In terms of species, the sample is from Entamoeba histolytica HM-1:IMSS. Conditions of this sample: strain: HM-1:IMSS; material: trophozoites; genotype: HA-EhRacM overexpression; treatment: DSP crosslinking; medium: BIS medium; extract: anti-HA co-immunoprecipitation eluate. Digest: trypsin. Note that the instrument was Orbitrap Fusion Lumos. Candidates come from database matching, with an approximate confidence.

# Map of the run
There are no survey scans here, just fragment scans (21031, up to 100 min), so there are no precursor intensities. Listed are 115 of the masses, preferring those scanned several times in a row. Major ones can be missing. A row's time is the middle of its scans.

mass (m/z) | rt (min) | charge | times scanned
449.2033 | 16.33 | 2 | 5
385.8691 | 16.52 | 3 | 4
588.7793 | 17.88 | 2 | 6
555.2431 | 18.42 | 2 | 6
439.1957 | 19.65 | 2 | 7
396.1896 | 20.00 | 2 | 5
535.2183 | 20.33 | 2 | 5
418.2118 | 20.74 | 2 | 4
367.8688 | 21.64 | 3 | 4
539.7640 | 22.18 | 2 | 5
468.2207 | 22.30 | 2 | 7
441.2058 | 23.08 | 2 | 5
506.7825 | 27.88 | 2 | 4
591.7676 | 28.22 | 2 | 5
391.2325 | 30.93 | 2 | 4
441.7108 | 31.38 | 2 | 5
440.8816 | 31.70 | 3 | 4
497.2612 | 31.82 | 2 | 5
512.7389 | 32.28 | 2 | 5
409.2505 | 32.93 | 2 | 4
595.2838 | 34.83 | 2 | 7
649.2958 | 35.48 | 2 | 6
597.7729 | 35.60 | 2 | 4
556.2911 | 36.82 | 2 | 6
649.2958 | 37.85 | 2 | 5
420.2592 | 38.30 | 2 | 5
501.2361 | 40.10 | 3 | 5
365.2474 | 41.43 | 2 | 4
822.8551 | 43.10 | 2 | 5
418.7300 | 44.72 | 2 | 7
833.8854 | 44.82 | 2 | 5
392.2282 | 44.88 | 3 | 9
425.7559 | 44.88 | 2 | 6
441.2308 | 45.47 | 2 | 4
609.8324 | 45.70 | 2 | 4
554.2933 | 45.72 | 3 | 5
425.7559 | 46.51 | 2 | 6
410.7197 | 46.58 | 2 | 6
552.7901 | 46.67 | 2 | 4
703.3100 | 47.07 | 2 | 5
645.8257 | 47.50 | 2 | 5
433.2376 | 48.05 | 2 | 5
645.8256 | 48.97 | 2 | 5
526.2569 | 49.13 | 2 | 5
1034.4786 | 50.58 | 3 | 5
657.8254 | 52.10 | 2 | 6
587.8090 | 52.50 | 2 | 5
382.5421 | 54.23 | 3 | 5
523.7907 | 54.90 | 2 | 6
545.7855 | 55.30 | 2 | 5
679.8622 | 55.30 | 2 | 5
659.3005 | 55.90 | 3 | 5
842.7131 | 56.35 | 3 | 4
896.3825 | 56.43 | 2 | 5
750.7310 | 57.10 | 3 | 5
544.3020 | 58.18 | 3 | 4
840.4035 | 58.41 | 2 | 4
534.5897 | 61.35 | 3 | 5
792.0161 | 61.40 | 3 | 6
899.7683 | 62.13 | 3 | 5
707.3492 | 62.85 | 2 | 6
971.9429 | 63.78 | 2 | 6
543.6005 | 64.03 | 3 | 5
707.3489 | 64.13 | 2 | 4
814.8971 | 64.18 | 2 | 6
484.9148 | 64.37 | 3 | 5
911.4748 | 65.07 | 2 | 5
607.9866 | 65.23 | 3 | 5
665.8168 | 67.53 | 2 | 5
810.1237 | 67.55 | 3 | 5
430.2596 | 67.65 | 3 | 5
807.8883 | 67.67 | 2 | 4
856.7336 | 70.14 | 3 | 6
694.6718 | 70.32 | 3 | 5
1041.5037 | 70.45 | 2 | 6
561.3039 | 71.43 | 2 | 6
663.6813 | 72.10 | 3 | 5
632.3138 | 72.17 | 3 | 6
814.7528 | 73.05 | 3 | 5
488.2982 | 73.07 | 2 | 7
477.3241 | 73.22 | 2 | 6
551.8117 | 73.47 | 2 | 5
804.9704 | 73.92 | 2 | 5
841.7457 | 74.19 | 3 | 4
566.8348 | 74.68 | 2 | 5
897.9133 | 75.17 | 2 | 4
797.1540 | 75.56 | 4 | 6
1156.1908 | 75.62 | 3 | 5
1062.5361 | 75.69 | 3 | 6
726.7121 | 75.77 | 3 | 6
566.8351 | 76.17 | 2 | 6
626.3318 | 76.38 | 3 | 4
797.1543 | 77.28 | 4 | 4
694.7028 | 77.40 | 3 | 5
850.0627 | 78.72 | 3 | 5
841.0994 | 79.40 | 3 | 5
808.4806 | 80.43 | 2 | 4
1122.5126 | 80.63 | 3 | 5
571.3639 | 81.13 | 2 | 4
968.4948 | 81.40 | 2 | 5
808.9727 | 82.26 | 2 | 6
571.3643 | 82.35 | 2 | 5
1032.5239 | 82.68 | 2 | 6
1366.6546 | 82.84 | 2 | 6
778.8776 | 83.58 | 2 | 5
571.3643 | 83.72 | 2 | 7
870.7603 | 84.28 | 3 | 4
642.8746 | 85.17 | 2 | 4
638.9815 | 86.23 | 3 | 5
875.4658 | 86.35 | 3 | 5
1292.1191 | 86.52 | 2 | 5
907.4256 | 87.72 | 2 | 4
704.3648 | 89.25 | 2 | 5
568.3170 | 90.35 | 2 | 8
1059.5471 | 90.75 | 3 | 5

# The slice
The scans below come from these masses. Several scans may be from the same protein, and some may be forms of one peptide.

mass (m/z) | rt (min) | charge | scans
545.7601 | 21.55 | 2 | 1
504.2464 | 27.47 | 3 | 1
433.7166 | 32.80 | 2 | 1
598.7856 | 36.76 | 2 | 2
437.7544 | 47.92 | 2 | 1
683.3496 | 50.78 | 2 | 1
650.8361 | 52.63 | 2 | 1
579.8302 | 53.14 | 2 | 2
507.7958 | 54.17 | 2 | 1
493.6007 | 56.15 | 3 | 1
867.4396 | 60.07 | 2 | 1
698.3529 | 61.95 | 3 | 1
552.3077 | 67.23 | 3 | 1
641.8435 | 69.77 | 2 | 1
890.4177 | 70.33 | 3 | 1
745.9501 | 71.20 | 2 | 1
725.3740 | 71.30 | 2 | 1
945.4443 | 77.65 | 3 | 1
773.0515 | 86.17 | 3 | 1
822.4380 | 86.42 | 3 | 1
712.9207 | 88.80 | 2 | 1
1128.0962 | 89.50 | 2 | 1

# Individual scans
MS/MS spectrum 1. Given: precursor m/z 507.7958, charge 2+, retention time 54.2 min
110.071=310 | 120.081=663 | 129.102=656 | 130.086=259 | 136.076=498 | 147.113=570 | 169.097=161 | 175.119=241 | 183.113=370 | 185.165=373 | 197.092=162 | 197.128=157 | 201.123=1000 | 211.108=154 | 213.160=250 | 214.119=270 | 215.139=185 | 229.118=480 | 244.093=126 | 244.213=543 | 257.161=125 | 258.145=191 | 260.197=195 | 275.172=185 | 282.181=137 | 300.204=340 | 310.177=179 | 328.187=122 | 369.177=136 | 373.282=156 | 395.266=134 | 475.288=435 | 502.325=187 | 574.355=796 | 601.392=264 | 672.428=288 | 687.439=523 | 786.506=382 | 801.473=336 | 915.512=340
Likeliest peptide: VNEAVELLK (very high)
Identified fragments: 129.102 y1-18; 130.086 y1-17; 147.113 y1; 197.092 b2-17; 214.119 b2; 260.197 y2; 373.282 y3; 502.325 y4; 601.392 y5; 672.428 y6; 801.473 y7; 915.512 y8
Probable second peptide in the scan: EVVIVSLQK (2+), giving 229.118 b2; 275.172 y2; 328.187 b3; 475.288 y4; 574.355 y5; 687.439 y6; 786.506 y7

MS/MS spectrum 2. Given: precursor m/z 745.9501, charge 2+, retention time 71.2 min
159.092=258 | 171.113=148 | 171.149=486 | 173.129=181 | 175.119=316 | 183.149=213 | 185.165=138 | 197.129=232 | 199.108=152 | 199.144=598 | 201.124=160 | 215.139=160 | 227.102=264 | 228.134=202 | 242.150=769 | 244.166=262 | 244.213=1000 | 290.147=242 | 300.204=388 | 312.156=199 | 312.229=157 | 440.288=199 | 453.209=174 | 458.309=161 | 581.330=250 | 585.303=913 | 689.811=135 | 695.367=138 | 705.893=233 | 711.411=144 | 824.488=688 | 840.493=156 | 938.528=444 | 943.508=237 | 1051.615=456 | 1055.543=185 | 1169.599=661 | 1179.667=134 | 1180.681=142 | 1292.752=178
Likeliest peptide: VVLQINPIELQPK (very high)
Identified fragments: 171.149 a2; 199.144 b2; 244.166 y2; 312.229 b3; 440.288 b4; 581.330 y10-18^2; 824.488 y7; 938.528 y8; 1051.615 y9; 1179.667 y10; 1180.681 y10 M+1; 1292.752 y11

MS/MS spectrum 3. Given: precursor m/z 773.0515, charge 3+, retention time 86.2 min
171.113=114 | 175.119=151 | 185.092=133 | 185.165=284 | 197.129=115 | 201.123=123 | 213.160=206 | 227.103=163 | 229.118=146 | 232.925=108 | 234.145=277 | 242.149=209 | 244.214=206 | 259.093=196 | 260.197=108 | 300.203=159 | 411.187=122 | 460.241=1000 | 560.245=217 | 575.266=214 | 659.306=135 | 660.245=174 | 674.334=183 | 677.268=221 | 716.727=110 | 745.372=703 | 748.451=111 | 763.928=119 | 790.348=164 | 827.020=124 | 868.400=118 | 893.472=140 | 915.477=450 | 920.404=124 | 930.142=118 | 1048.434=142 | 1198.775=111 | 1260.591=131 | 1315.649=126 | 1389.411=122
Likeliest peptide: VLPSFC[+57.0215]NALEEAAGIAVDPESK (high)
Identified fragments: 171.113 internal-GI; 185.092 internal-PS; 185.165 a2; 213.160 b2; 227.103 internal-PE; 234.145 y2; 242.149 internal-AGI; 259.093 internal-EE; 460.241 y4; 575.266 y5; 674.334 y6; 677.268 internal-PSFC[+57.0215]NA; 745.372 y7; 915.477 y9; 1260.591 b11; 1315.649 y13

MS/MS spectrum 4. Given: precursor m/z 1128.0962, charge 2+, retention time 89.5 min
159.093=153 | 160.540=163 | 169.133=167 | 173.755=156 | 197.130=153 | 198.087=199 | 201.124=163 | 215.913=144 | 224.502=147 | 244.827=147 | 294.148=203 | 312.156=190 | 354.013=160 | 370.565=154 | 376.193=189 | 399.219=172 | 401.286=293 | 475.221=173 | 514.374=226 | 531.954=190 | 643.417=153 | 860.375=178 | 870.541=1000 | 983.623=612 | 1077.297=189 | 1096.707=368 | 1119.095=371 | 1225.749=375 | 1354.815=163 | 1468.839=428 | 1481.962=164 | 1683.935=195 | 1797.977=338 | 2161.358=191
Likeliest peptide: QSLENSQNEELLGAVEIILR (very high)
Identified fragments: 198.087 b2-18; 201.124 internal-SL; 312.156 b3-17; 401.286 y3; 514.374 y4; 643.417 y5; 870.541 y8; 983.623 y9; 1096.707 y10; 1119.095 precursor-18^2; 1225.749 y11; 1354.815 y12; 1468.839 y13; 1683.935 y15; 1797.977 y16

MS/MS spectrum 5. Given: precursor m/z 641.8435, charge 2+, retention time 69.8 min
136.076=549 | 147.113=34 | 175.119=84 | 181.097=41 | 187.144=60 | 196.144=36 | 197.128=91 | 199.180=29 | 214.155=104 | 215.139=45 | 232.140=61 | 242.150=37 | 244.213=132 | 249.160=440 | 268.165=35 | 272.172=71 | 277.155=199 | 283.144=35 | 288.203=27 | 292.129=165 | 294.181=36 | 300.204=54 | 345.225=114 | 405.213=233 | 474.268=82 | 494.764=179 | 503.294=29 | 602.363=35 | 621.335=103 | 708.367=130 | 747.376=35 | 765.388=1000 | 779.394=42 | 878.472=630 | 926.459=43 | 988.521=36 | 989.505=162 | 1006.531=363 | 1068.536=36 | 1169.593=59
Likeliest peptide: LYQIGSFELGR (very high)
Identified fragments: 136.076 immonium Y; 175.119 y1; 214.155 internal-QI-28; 232.140 y2; 242.150 internal-QI; 249.160 a2; 277.155 b2; 292.129 internal-YQ; 345.225 y3; 405.213 b3; 474.268 y4; 494.764 y9-18^2; 621.335 y5; 708.367 y6; 747.376 y7-18; 765.388 y7; 878.472 y8; 988.521 y9-18; 989.505 y9-17; 1006.531 y9; 1169.593 y10

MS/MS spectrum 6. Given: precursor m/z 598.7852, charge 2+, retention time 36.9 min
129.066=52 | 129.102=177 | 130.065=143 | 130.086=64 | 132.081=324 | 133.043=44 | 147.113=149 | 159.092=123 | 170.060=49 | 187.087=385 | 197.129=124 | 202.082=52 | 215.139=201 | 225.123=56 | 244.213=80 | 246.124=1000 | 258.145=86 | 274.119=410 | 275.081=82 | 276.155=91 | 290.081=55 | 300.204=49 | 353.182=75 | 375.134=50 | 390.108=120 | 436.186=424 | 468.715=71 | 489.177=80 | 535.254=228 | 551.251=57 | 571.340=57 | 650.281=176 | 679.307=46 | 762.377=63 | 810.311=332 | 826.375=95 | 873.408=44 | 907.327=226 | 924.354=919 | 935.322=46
Likeliest peptide: EIQFQM[+15.9949]QEK (high)
Identified fragments: 129.102 y1-18; 130.086 y1-17; 147.113 y1; 215.139 a2; 225.123 b2-18; 258.145 y2-18; 276.155 y2; 353.182 b3-18; 468.715 y7-18^2; 551.251 y4; 679.307 y5; 762.377 y6-64; 826.375 y6
Probable second peptide in the scan: SWNC[+57.0215]DVC[+57.0215]EK (2+), giving 274.119 b2; 436.186 y3; 535.254 y4; 650.281 y5; 810.311 y6; 924.354 y7

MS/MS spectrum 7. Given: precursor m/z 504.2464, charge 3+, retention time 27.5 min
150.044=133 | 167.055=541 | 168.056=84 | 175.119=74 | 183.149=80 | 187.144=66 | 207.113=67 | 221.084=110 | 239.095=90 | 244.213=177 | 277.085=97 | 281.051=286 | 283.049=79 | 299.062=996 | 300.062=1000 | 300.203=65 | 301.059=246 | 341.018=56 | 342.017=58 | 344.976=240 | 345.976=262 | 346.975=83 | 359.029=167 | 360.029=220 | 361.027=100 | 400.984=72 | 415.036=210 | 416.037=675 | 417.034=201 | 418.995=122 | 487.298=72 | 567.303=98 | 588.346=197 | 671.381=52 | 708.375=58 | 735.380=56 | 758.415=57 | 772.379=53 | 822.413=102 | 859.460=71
Likeliest peptide: M[+15.9949]ETPITSM[+15.9949]TSRPK (high)
Identified fragments: 277.085 b2; 487.298 y4; 567.303 y10^2; 588.346 y5; 671.381 y6-64; 735.380 y6; 758.415 y7-64; 822.413 y7; 859.460 y8-64

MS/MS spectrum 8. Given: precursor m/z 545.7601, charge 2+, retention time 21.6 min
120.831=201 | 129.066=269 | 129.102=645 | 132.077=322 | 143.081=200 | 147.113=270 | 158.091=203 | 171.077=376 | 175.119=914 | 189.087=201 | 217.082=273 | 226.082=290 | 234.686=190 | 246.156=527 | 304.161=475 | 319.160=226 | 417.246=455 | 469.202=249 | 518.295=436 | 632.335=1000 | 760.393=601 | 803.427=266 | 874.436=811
Likeliest peptide: TDNQNTLER (very high)
Identified fragments: 158.091 y1-17; 175.119 y1; 189.087 a2; 217.082 b2; 304.161 y2; 417.246 y3; 518.295 y4; 632.335 y5; 760.393 y6; 874.436 y7

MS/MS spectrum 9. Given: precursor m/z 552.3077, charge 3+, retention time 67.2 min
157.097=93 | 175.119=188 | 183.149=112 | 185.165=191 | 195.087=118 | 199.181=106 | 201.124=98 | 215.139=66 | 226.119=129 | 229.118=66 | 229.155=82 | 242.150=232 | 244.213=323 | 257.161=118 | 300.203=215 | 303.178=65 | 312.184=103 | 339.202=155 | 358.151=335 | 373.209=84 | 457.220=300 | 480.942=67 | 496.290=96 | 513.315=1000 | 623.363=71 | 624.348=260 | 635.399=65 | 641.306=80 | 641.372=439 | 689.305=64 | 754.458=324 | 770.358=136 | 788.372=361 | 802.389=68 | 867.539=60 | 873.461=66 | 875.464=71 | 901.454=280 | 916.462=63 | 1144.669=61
Likeliest peptide: GHYVPSFLIQPIQR (very high)
Identified fragments: 175.119 y1; 195.087 b2; 226.119 internal-QP; 242.150 internal-IQ; 257.161 y4^2; 303.178 y2; 339.202 internal-IQP; 358.151 b3; 457.220 b4; 496.290 y4-17; 513.315 y4; 624.348 y5-17; 641.306 b6; 641.372 y5; 754.458 y6; 770.358 b7-18; 788.372 b7; 867.539 y7; 873.461 a8; 901.454 b8

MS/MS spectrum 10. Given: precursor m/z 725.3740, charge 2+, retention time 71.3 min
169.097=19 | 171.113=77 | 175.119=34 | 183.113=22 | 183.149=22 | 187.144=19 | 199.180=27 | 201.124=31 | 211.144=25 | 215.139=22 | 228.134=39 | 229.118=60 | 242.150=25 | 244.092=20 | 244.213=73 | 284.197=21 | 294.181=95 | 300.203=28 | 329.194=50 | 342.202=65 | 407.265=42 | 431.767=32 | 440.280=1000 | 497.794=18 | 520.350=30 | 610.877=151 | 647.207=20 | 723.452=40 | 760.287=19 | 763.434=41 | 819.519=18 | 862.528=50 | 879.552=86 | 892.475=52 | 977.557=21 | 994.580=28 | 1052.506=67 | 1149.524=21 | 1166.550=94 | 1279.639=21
Likeliest peptide: GLLNC[+57.0215]ENELIFK (very high)
Identified fragments: 171.113 b2; 284.197 b3; 294.181 y2; 407.265 y3; 520.350 y4; 763.434 y6; 892.475 y7; 1052.506 y8; 1149.524 y9-17; 1166.550 y9; 1279.639 y10

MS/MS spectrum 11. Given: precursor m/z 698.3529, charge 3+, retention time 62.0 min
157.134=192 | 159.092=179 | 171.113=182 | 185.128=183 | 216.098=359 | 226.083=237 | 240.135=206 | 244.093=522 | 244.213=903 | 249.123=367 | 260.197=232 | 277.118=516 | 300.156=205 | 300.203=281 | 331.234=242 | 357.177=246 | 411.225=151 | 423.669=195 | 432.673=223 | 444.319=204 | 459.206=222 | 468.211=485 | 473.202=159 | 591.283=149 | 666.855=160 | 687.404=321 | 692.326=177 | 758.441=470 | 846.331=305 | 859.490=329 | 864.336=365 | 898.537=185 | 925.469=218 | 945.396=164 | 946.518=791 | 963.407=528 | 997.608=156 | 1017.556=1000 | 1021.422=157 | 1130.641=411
Likeliest peptide: NEEKEM[+15.9949]SVIASTANELALK (very high)
Identified fragments: 157.134 internal-IA-28; 185.128 internal-IA; 216.098 a2; 226.083 b2-18; 244.093 b2; 260.197 y2; 331.234 y3; 357.177 internal-NEL; 423.669 b7-18^2; 432.673 b7^2; 444.319 y4; 473.202 b8-18^2; 687.404 y6; 758.441 y7; 846.331 b7-18; 859.490 y8; 864.336 b7; 945.396 b8-18; 946.518 y9; 963.407 b8; 1017.556 y10; 1130.641 y11

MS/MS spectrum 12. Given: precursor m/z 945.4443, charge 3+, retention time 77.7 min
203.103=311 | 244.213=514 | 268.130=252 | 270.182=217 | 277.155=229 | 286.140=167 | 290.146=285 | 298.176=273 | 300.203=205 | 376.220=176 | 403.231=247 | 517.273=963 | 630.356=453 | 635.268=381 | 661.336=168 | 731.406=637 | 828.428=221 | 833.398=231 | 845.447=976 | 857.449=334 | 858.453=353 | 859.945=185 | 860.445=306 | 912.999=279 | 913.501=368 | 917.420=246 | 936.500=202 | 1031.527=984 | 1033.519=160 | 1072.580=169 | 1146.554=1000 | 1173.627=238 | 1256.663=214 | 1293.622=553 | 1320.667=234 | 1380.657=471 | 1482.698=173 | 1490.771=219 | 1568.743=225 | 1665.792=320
Likeliest peptide: TTLNSSTETFSPSTSFDWNTINIDR (very high)
Identified fragments: 203.103 b2; 268.130 internal-PST-18; 286.140 internal-PST; 290.146 y2; 298.176 b3-18; 403.231 y3; 517.273 y4; 630.356 y5; 635.268 internal-PSTSFD; 731.406 y6; 828.428 y7-17; 833.398 y14^2; 845.447 y7; 917.420 b9-18; 1031.527 y8; 1146.554 y9; 1293.622 y10; 1380.657 y11; 1568.743 y13; 1665.792 y14

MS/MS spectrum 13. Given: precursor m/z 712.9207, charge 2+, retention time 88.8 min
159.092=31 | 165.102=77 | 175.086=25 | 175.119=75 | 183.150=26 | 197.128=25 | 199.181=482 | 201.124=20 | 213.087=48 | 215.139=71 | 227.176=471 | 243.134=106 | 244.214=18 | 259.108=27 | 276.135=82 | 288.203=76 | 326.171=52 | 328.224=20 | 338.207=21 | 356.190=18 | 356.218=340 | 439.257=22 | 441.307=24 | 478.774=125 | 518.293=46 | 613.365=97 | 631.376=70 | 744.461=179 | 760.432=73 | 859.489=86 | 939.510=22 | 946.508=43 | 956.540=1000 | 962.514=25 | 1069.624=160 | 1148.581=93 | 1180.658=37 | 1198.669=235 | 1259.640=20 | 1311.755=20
Likeliest peptide: LLELPDILTELR (very high)
Identified fragments: 175.119 y1; 197.128 internal-LT-18; 199.181 a2; 213.087 internal-PD; 215.139 internal-LT; 227.176 b2; 243.134 internal-LE; 288.203 y2; 326.171 internal-LPD; 328.224 a3; 338.207 b3-18; 356.218 b3; 439.257 internal-LPDI; 478.774 y8^2; 518.293 y4; 613.365 y5-18; 631.376 y5; 744.461 y6; 859.489 y7; 939.510 y8-17; 956.540 y8; 1069.624 y9; 1180.658 y10-18; 1198.669 y10; 1311.755 y11

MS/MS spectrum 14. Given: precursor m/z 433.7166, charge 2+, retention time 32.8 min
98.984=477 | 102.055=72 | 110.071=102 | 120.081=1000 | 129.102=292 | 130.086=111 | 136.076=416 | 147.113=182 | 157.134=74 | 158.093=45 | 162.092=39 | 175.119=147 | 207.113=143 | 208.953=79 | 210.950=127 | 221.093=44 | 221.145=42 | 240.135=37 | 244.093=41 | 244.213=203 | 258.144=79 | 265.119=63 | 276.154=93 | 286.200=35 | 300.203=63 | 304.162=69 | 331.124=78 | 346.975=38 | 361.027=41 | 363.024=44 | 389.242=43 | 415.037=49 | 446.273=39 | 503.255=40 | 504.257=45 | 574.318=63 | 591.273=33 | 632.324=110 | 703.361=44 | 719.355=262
Likeliest peptide: FSNELEK (very high)
Identified fragments: 102.055 immonium E; 120.081 immonium F; 129.102 y1-18; 130.086 y1-17; 147.113 y1; 207.113 a2; 244.093 internal-NE; 258.144 y2-18; 276.154 y2; 331.124 internal-SNE; 389.242 y3; 591.273 b5; 632.324 y5; 719.355 y6

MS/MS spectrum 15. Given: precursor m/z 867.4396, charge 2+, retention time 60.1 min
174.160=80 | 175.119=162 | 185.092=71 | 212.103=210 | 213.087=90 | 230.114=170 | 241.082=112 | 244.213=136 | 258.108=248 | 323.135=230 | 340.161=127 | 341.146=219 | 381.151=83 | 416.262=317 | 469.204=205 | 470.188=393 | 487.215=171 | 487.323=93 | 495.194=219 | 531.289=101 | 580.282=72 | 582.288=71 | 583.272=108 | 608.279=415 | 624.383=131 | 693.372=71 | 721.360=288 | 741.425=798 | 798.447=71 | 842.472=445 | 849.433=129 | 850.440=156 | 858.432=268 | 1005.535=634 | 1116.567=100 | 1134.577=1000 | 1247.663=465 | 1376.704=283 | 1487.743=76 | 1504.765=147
Likeliest peptide: QTQEIEYTPIDIQR (very high)
Identified fragments: 175.119 y1; 212.103 b2-18; 213.087 b2-17; 230.114 b2; 258.108 internal-QE; 340.161 b3-18; 341.146 b3-17; 416.262 y3; 469.204 b4-18; 470.188 b4-17; 487.215 b4; 531.289 y4; 582.288 b5-18; 583.272 b5-17; 741.425 y6; 842.472 y7; 858.432 precursor-18^2; 1005.535 y8; 1116.567 y9-18; 1134.577 y9; 1247.663 y10; 1376.704 y11; 1487.743 y12-17; 1504.765 y12

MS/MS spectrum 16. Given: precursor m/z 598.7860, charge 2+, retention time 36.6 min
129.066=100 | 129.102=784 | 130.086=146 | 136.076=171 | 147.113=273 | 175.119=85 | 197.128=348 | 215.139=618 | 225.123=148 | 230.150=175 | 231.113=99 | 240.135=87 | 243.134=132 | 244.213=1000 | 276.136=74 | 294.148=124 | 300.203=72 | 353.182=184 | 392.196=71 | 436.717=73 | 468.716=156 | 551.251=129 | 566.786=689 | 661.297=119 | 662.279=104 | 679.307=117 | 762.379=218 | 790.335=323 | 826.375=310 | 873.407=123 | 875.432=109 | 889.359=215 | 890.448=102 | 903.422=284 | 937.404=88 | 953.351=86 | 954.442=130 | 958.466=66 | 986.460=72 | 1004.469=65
Same precursor as scan 6 and at about the same time. Shared peaks include scan 6's y1, y4, y5 and y6.
Likeliest peptide: EIQFQM[+15.9949]QEK (very high)
Identified fragments: 129.102 y1-18; 130.086 y1-17; 147.113 y1; 215.139 a2; 225.123 b2-18; 243.134 b2; 353.182 b3-18; 468.716 y7-18^2; 551.251 y4; 566.786 precursor-64^2; 661.297 y5-18; 662.279 y5-17; 679.307 y5; 762.379 y6-64; 826.375 y6; 937.404 y7-17; 954.442 y7; 986.460 b8-64

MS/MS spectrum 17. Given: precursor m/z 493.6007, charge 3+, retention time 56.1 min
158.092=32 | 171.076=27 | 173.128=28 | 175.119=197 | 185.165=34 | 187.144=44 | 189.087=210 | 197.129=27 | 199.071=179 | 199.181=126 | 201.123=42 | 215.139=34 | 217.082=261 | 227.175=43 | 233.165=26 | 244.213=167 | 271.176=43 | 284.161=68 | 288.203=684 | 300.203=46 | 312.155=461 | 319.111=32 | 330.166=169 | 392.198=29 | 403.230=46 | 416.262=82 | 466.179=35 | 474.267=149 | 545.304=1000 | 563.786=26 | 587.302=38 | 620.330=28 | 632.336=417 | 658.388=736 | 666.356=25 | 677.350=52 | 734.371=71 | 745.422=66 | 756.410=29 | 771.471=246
Likeliest peptide: LKDTEFLSEQLR (very high)
Identified fragments: 158.092 y1-17; 173.128 internal-LS-28; 175.119 y1; 201.123 internal-LS; 271.176 y2-17; 288.203 y2; 416.262 y3; 545.304 y4; 587.302 b5; 632.336 y5; 734.371 b6; 745.422 y6
Probable second peptide in the scan: DTLIAADLR (2+), giving 217.082 b2; 330.166 b3; 403.230 y3; 474.267 y4; 658.388 y6; 771.471 y7

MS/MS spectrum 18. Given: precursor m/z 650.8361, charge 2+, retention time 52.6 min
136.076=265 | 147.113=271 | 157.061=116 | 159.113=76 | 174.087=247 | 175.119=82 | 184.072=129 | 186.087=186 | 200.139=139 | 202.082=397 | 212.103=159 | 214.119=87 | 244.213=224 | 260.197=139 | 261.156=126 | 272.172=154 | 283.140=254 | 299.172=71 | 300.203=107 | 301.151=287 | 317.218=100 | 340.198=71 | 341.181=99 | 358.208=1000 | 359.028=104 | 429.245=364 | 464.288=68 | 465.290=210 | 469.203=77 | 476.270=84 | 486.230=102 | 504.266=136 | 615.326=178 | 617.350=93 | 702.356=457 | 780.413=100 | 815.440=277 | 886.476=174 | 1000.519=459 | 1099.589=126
Likeliest peptide: NSVNAISWAPNK (very high)
Identified fragments: 147.113 y1; 174.087 a2; 184.072 b2-18; 186.087 internal-NA; 202.082 b2; 212.103 internal-PN; 214.119 internal-VN; 261.156 y2; 283.140 b3-18; 299.172 internal-NAI; 301.151 b3; 340.198 y3-18; 341.181 y3-17; 358.208 y3; 429.245 y4; 469.203 b5-17; 486.230 b5; 615.326 y5; 702.356 y6; 815.440 y7; 886.476 y8; 1000.519 y9; 1099.589 y10

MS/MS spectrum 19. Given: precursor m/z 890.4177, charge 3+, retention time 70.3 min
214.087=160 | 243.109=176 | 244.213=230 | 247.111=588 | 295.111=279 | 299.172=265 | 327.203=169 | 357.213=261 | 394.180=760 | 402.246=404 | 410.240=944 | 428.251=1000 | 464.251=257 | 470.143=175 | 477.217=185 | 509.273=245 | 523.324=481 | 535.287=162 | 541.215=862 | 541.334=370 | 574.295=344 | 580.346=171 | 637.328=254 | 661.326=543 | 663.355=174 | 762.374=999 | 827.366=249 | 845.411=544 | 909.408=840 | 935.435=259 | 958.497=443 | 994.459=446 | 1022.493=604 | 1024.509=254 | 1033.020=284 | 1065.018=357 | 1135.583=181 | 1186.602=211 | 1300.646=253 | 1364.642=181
Likeliest peptide: VMFM[+31.9898]PPSLNQQNDLLM[+15.9949]TSGDNLR (very low); or VM[+31.9898]FMPPSLNQQNDLLM[+15.9949]TSGDNLR (very low)
Too few site-determining ions to place the modification firmly.
Identified fragments (best match): 402.246 y3; 509.273 internal-PPSLN; 541.215 b4; 574.295 y5; 637.328 internal-PPSLNQ; 661.326 y6; 762.374 y7; 845.411 y8-64; 909.408 y8; 935.435 b8; 958.497 y9-64; 1022.493 y9; 1033.020 y19-64^2; 1065.018 y19^2; 1135.583 y10; 1186.602 y11-64; 1300.646 y12-64; 1364.642 y12

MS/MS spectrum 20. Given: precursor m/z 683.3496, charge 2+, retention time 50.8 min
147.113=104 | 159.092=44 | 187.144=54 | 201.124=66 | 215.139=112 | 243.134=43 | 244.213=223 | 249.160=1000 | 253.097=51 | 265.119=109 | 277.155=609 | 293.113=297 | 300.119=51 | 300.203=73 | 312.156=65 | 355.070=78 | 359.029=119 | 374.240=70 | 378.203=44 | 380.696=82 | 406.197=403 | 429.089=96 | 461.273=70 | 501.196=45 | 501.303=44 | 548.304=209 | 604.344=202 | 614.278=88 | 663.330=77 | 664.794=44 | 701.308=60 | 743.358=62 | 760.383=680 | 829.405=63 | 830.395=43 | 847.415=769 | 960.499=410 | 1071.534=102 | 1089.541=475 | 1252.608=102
Likeliest peptide: IYEISPDSSNLK (very high)
Identified fragments: 147.113 y1; 201.124 internal-IS; 215.139 internal-EI-28; 243.134 internal-EI; 249.160 a2; 265.119 internal-YE-28; 277.155 b2; 293.113 internal-YE; 300.119 internal-SPD; 374.240 y3; 378.203 a3; 380.696 y7^2; 406.197 b3; 461.273 y4; 501.196 internal-PDSSN; 548.304 y5; 614.278 internal-PDSSNL; 663.330 y6; 743.358 y7-17; 760.383 y7; 829.405 y8-18; 830.395 y8-17; 847.415 y8; 960.499 y9; 1071.534 y10-18; 1089.541 y10; 1252.608 y11

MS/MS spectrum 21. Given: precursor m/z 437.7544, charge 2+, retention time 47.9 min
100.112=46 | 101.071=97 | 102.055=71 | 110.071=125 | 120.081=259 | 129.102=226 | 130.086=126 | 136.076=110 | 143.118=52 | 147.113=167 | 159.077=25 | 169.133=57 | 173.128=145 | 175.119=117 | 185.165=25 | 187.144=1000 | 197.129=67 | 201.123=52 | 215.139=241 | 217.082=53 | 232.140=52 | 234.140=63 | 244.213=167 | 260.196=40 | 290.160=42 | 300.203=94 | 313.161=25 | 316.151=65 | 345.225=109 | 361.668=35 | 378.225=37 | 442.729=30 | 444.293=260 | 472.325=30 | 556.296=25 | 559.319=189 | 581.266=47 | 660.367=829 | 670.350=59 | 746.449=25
Likeliest peptide: TLTDVIGR (very high)
Identified fragments: 175.119 y1; 187.144 a2; 197.129 b2-18; 215.139 b2; 217.082 internal-TD; 232.140 y2; 316.151 internal-TDV; 345.225 y3; 378.225 y7-18^2; 444.293 y4; 559.319 y5; 660.367 y6

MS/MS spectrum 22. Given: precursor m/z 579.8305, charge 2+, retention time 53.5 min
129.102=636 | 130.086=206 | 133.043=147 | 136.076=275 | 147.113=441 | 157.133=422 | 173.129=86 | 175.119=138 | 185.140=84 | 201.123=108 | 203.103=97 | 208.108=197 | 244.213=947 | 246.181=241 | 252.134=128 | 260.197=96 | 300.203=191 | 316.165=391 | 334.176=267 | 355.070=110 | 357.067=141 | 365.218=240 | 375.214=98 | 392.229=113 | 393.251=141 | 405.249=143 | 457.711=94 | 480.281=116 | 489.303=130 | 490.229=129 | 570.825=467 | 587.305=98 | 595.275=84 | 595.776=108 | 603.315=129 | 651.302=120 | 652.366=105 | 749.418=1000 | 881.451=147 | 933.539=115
Likeliest peptide: QPAIPYTQLK (very high)
Identified fragments: 129.102 y1-18; 130.086 y1-17; 136.076 immonium Y; 147.113 y1; 208.108 b2-18; 260.197 y2; 375.214 y6^2; 392.229 b4-18; 489.303 y4; 490.229 internal-PYTQ; 570.825 precursor-18^2; 603.315 internal-PYTQL; 652.366 y5; 749.418 y6; 881.451 b8-18; 933.539 y8

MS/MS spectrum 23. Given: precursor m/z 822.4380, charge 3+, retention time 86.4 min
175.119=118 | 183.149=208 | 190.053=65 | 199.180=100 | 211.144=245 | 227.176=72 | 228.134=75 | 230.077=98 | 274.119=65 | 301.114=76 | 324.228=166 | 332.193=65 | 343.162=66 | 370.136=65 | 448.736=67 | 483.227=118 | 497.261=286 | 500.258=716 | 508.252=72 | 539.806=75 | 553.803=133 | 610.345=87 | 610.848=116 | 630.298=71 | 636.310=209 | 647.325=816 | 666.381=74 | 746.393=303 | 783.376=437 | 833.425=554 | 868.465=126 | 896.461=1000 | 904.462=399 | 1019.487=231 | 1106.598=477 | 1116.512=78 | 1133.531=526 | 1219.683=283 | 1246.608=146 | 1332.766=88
Likeliest peptide: ADLAHQFIPILINDASVFPNNR (very high)
Identified fragments: 175.119 y1; 183.149 internal-IP-28; 199.180 internal-IL-28; 211.144 internal-IP; 227.176 internal-IL; 228.134 internal-IN; 230.077 internal-ND; 301.114 internal-NDA; 324.228 internal-IPI; 343.162 internal-IND; 448.736 b8^2; 483.227 y4-17; 497.261 b9^2; 500.258 y4; 508.252 b5; 553.803 b10^2; 610.345 b11^2; 610.848 b11^2 M+1; 630.298 y5-17; 636.310 b6; 647.325 y5; 666.381 internal-PILIND; 746.393 y6; 783.376 b7; 833.425 y7; 868.465 a8; 896.461 b8; 904.462 y8; 1019.487 y9; 1106.598 b10; 1116.512 y10-17; 1133.531 y10; 1219.683 b11; 1246.608 y11; 1332.766 b12

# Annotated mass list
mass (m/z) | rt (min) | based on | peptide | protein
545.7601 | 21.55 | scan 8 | TDNQNTLER | Guanine nucleotide exchange factor, putative (C4LV55)
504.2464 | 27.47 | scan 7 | M[+15.9949]ETPITSM[+15.9949]TSRPK | TLDc domain-containing protein (C4M2R9)
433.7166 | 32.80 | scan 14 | FSNELEK | Guanine nucleotide exchange factor, putative (C4LV55)
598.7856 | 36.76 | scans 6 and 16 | EIQFQM[+15.9949]QEK | TLDc domain-containing protein (C4M2R9)
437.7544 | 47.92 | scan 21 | TLTDVIGR | Guanine nucleotide exchange factor, putative (C4LV55)
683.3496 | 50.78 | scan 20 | IYEISPDSSNLK | WD-repeat protein (C4LWU1)
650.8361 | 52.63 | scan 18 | NSVNAISWAPNK | WD-repeat protein (C4LWU1)
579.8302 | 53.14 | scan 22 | QPAIPYTQLK | WD-repeat protein (C4LWU1)
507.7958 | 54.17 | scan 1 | VNEAVELLK | TLDc domain-containing protein (C4M2R9)
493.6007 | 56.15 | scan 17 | LKDTEFLSEQLR | Guanine nucleotide exchange factor, putative (C4LV55)
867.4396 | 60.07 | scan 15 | QTQEIEYTPIDIQR | Guanine nucleotide exchange factor, putative (C4LV55)
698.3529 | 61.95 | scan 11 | NEEKEM[+15.9949]SVIASTANELALK | TLDc domain-containing protein (C4M2R9)
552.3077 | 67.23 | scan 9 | GHYVPSFLIQPIQR | Guanine nucleotide exchange factor, putative (C4LV55)
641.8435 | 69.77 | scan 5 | LYQIGSFELGR | TLDc domain-containing protein (C4M2R9)
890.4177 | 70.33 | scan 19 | VMFM[+31.9898]PPSLNQQNDLLM[+15.9949]TSGDNLR (only a guess) | WD-repeat protein (C4LWU1), if the peptide is right
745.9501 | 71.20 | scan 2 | VVLQINPIELQPK | Guanine nucleotide exchange factor, putative (C4LV55)
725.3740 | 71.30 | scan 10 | GLLNC[+57.0215]ENELIFK | Guanine nucleotide exchange factor, putative (C4LV55)
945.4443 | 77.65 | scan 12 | TTLNSSTETFSPSTSFDWNTINIDR | WD-repeat protein (C4LWU1)
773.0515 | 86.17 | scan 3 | VLPSFC[+57.0215]NALEEAAGIAVDPESK | TLDc domain-containing protein (C4M2R9)
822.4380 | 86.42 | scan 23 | ADLAHQFIPILINDASVFPNNR | Guanine nucleotide exchange factor, putative (C4LV55)
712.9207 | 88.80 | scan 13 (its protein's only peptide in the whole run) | LLELPDILTELR | Uncharacterized protein (C4LY77) (rests on one peptide)
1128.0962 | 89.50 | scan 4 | QSLENSQNEELLGAVEIILR | Guanine nucleotide exchange factor, putative (C4LV55)

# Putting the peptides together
- Scans 1, 3, 5, 6, 7, 11 and 16: 6 peptides of TLDc domain-containing protein (EHI_161020, C4M2R9). These scans cover residues 16-37, 79-87, 99-117, 136-144, 171-183 and 334-344 of its 394 residues.
- Scans 2, 4, 8, 9, 10, 14, 15, 17, 21 and 23: 10 peptides of Guanine nucleotide exchange factor, putative (EHI_182740, C4LV55). These scans cover residues 107-118, 134-155, 186-205, 225-241, 357-369, 387-400, 465-471, 537-550 and 702-713 of its 732 residues.
- Scans 12, 18, 20 and 22: 4 peptides of WD-repeat protein (EHI_198950, C4LWU1). These scans cover residues 98-109, 112-136, 241-250 and 254-265 of its 329 residues. Scan 19 may belong here too.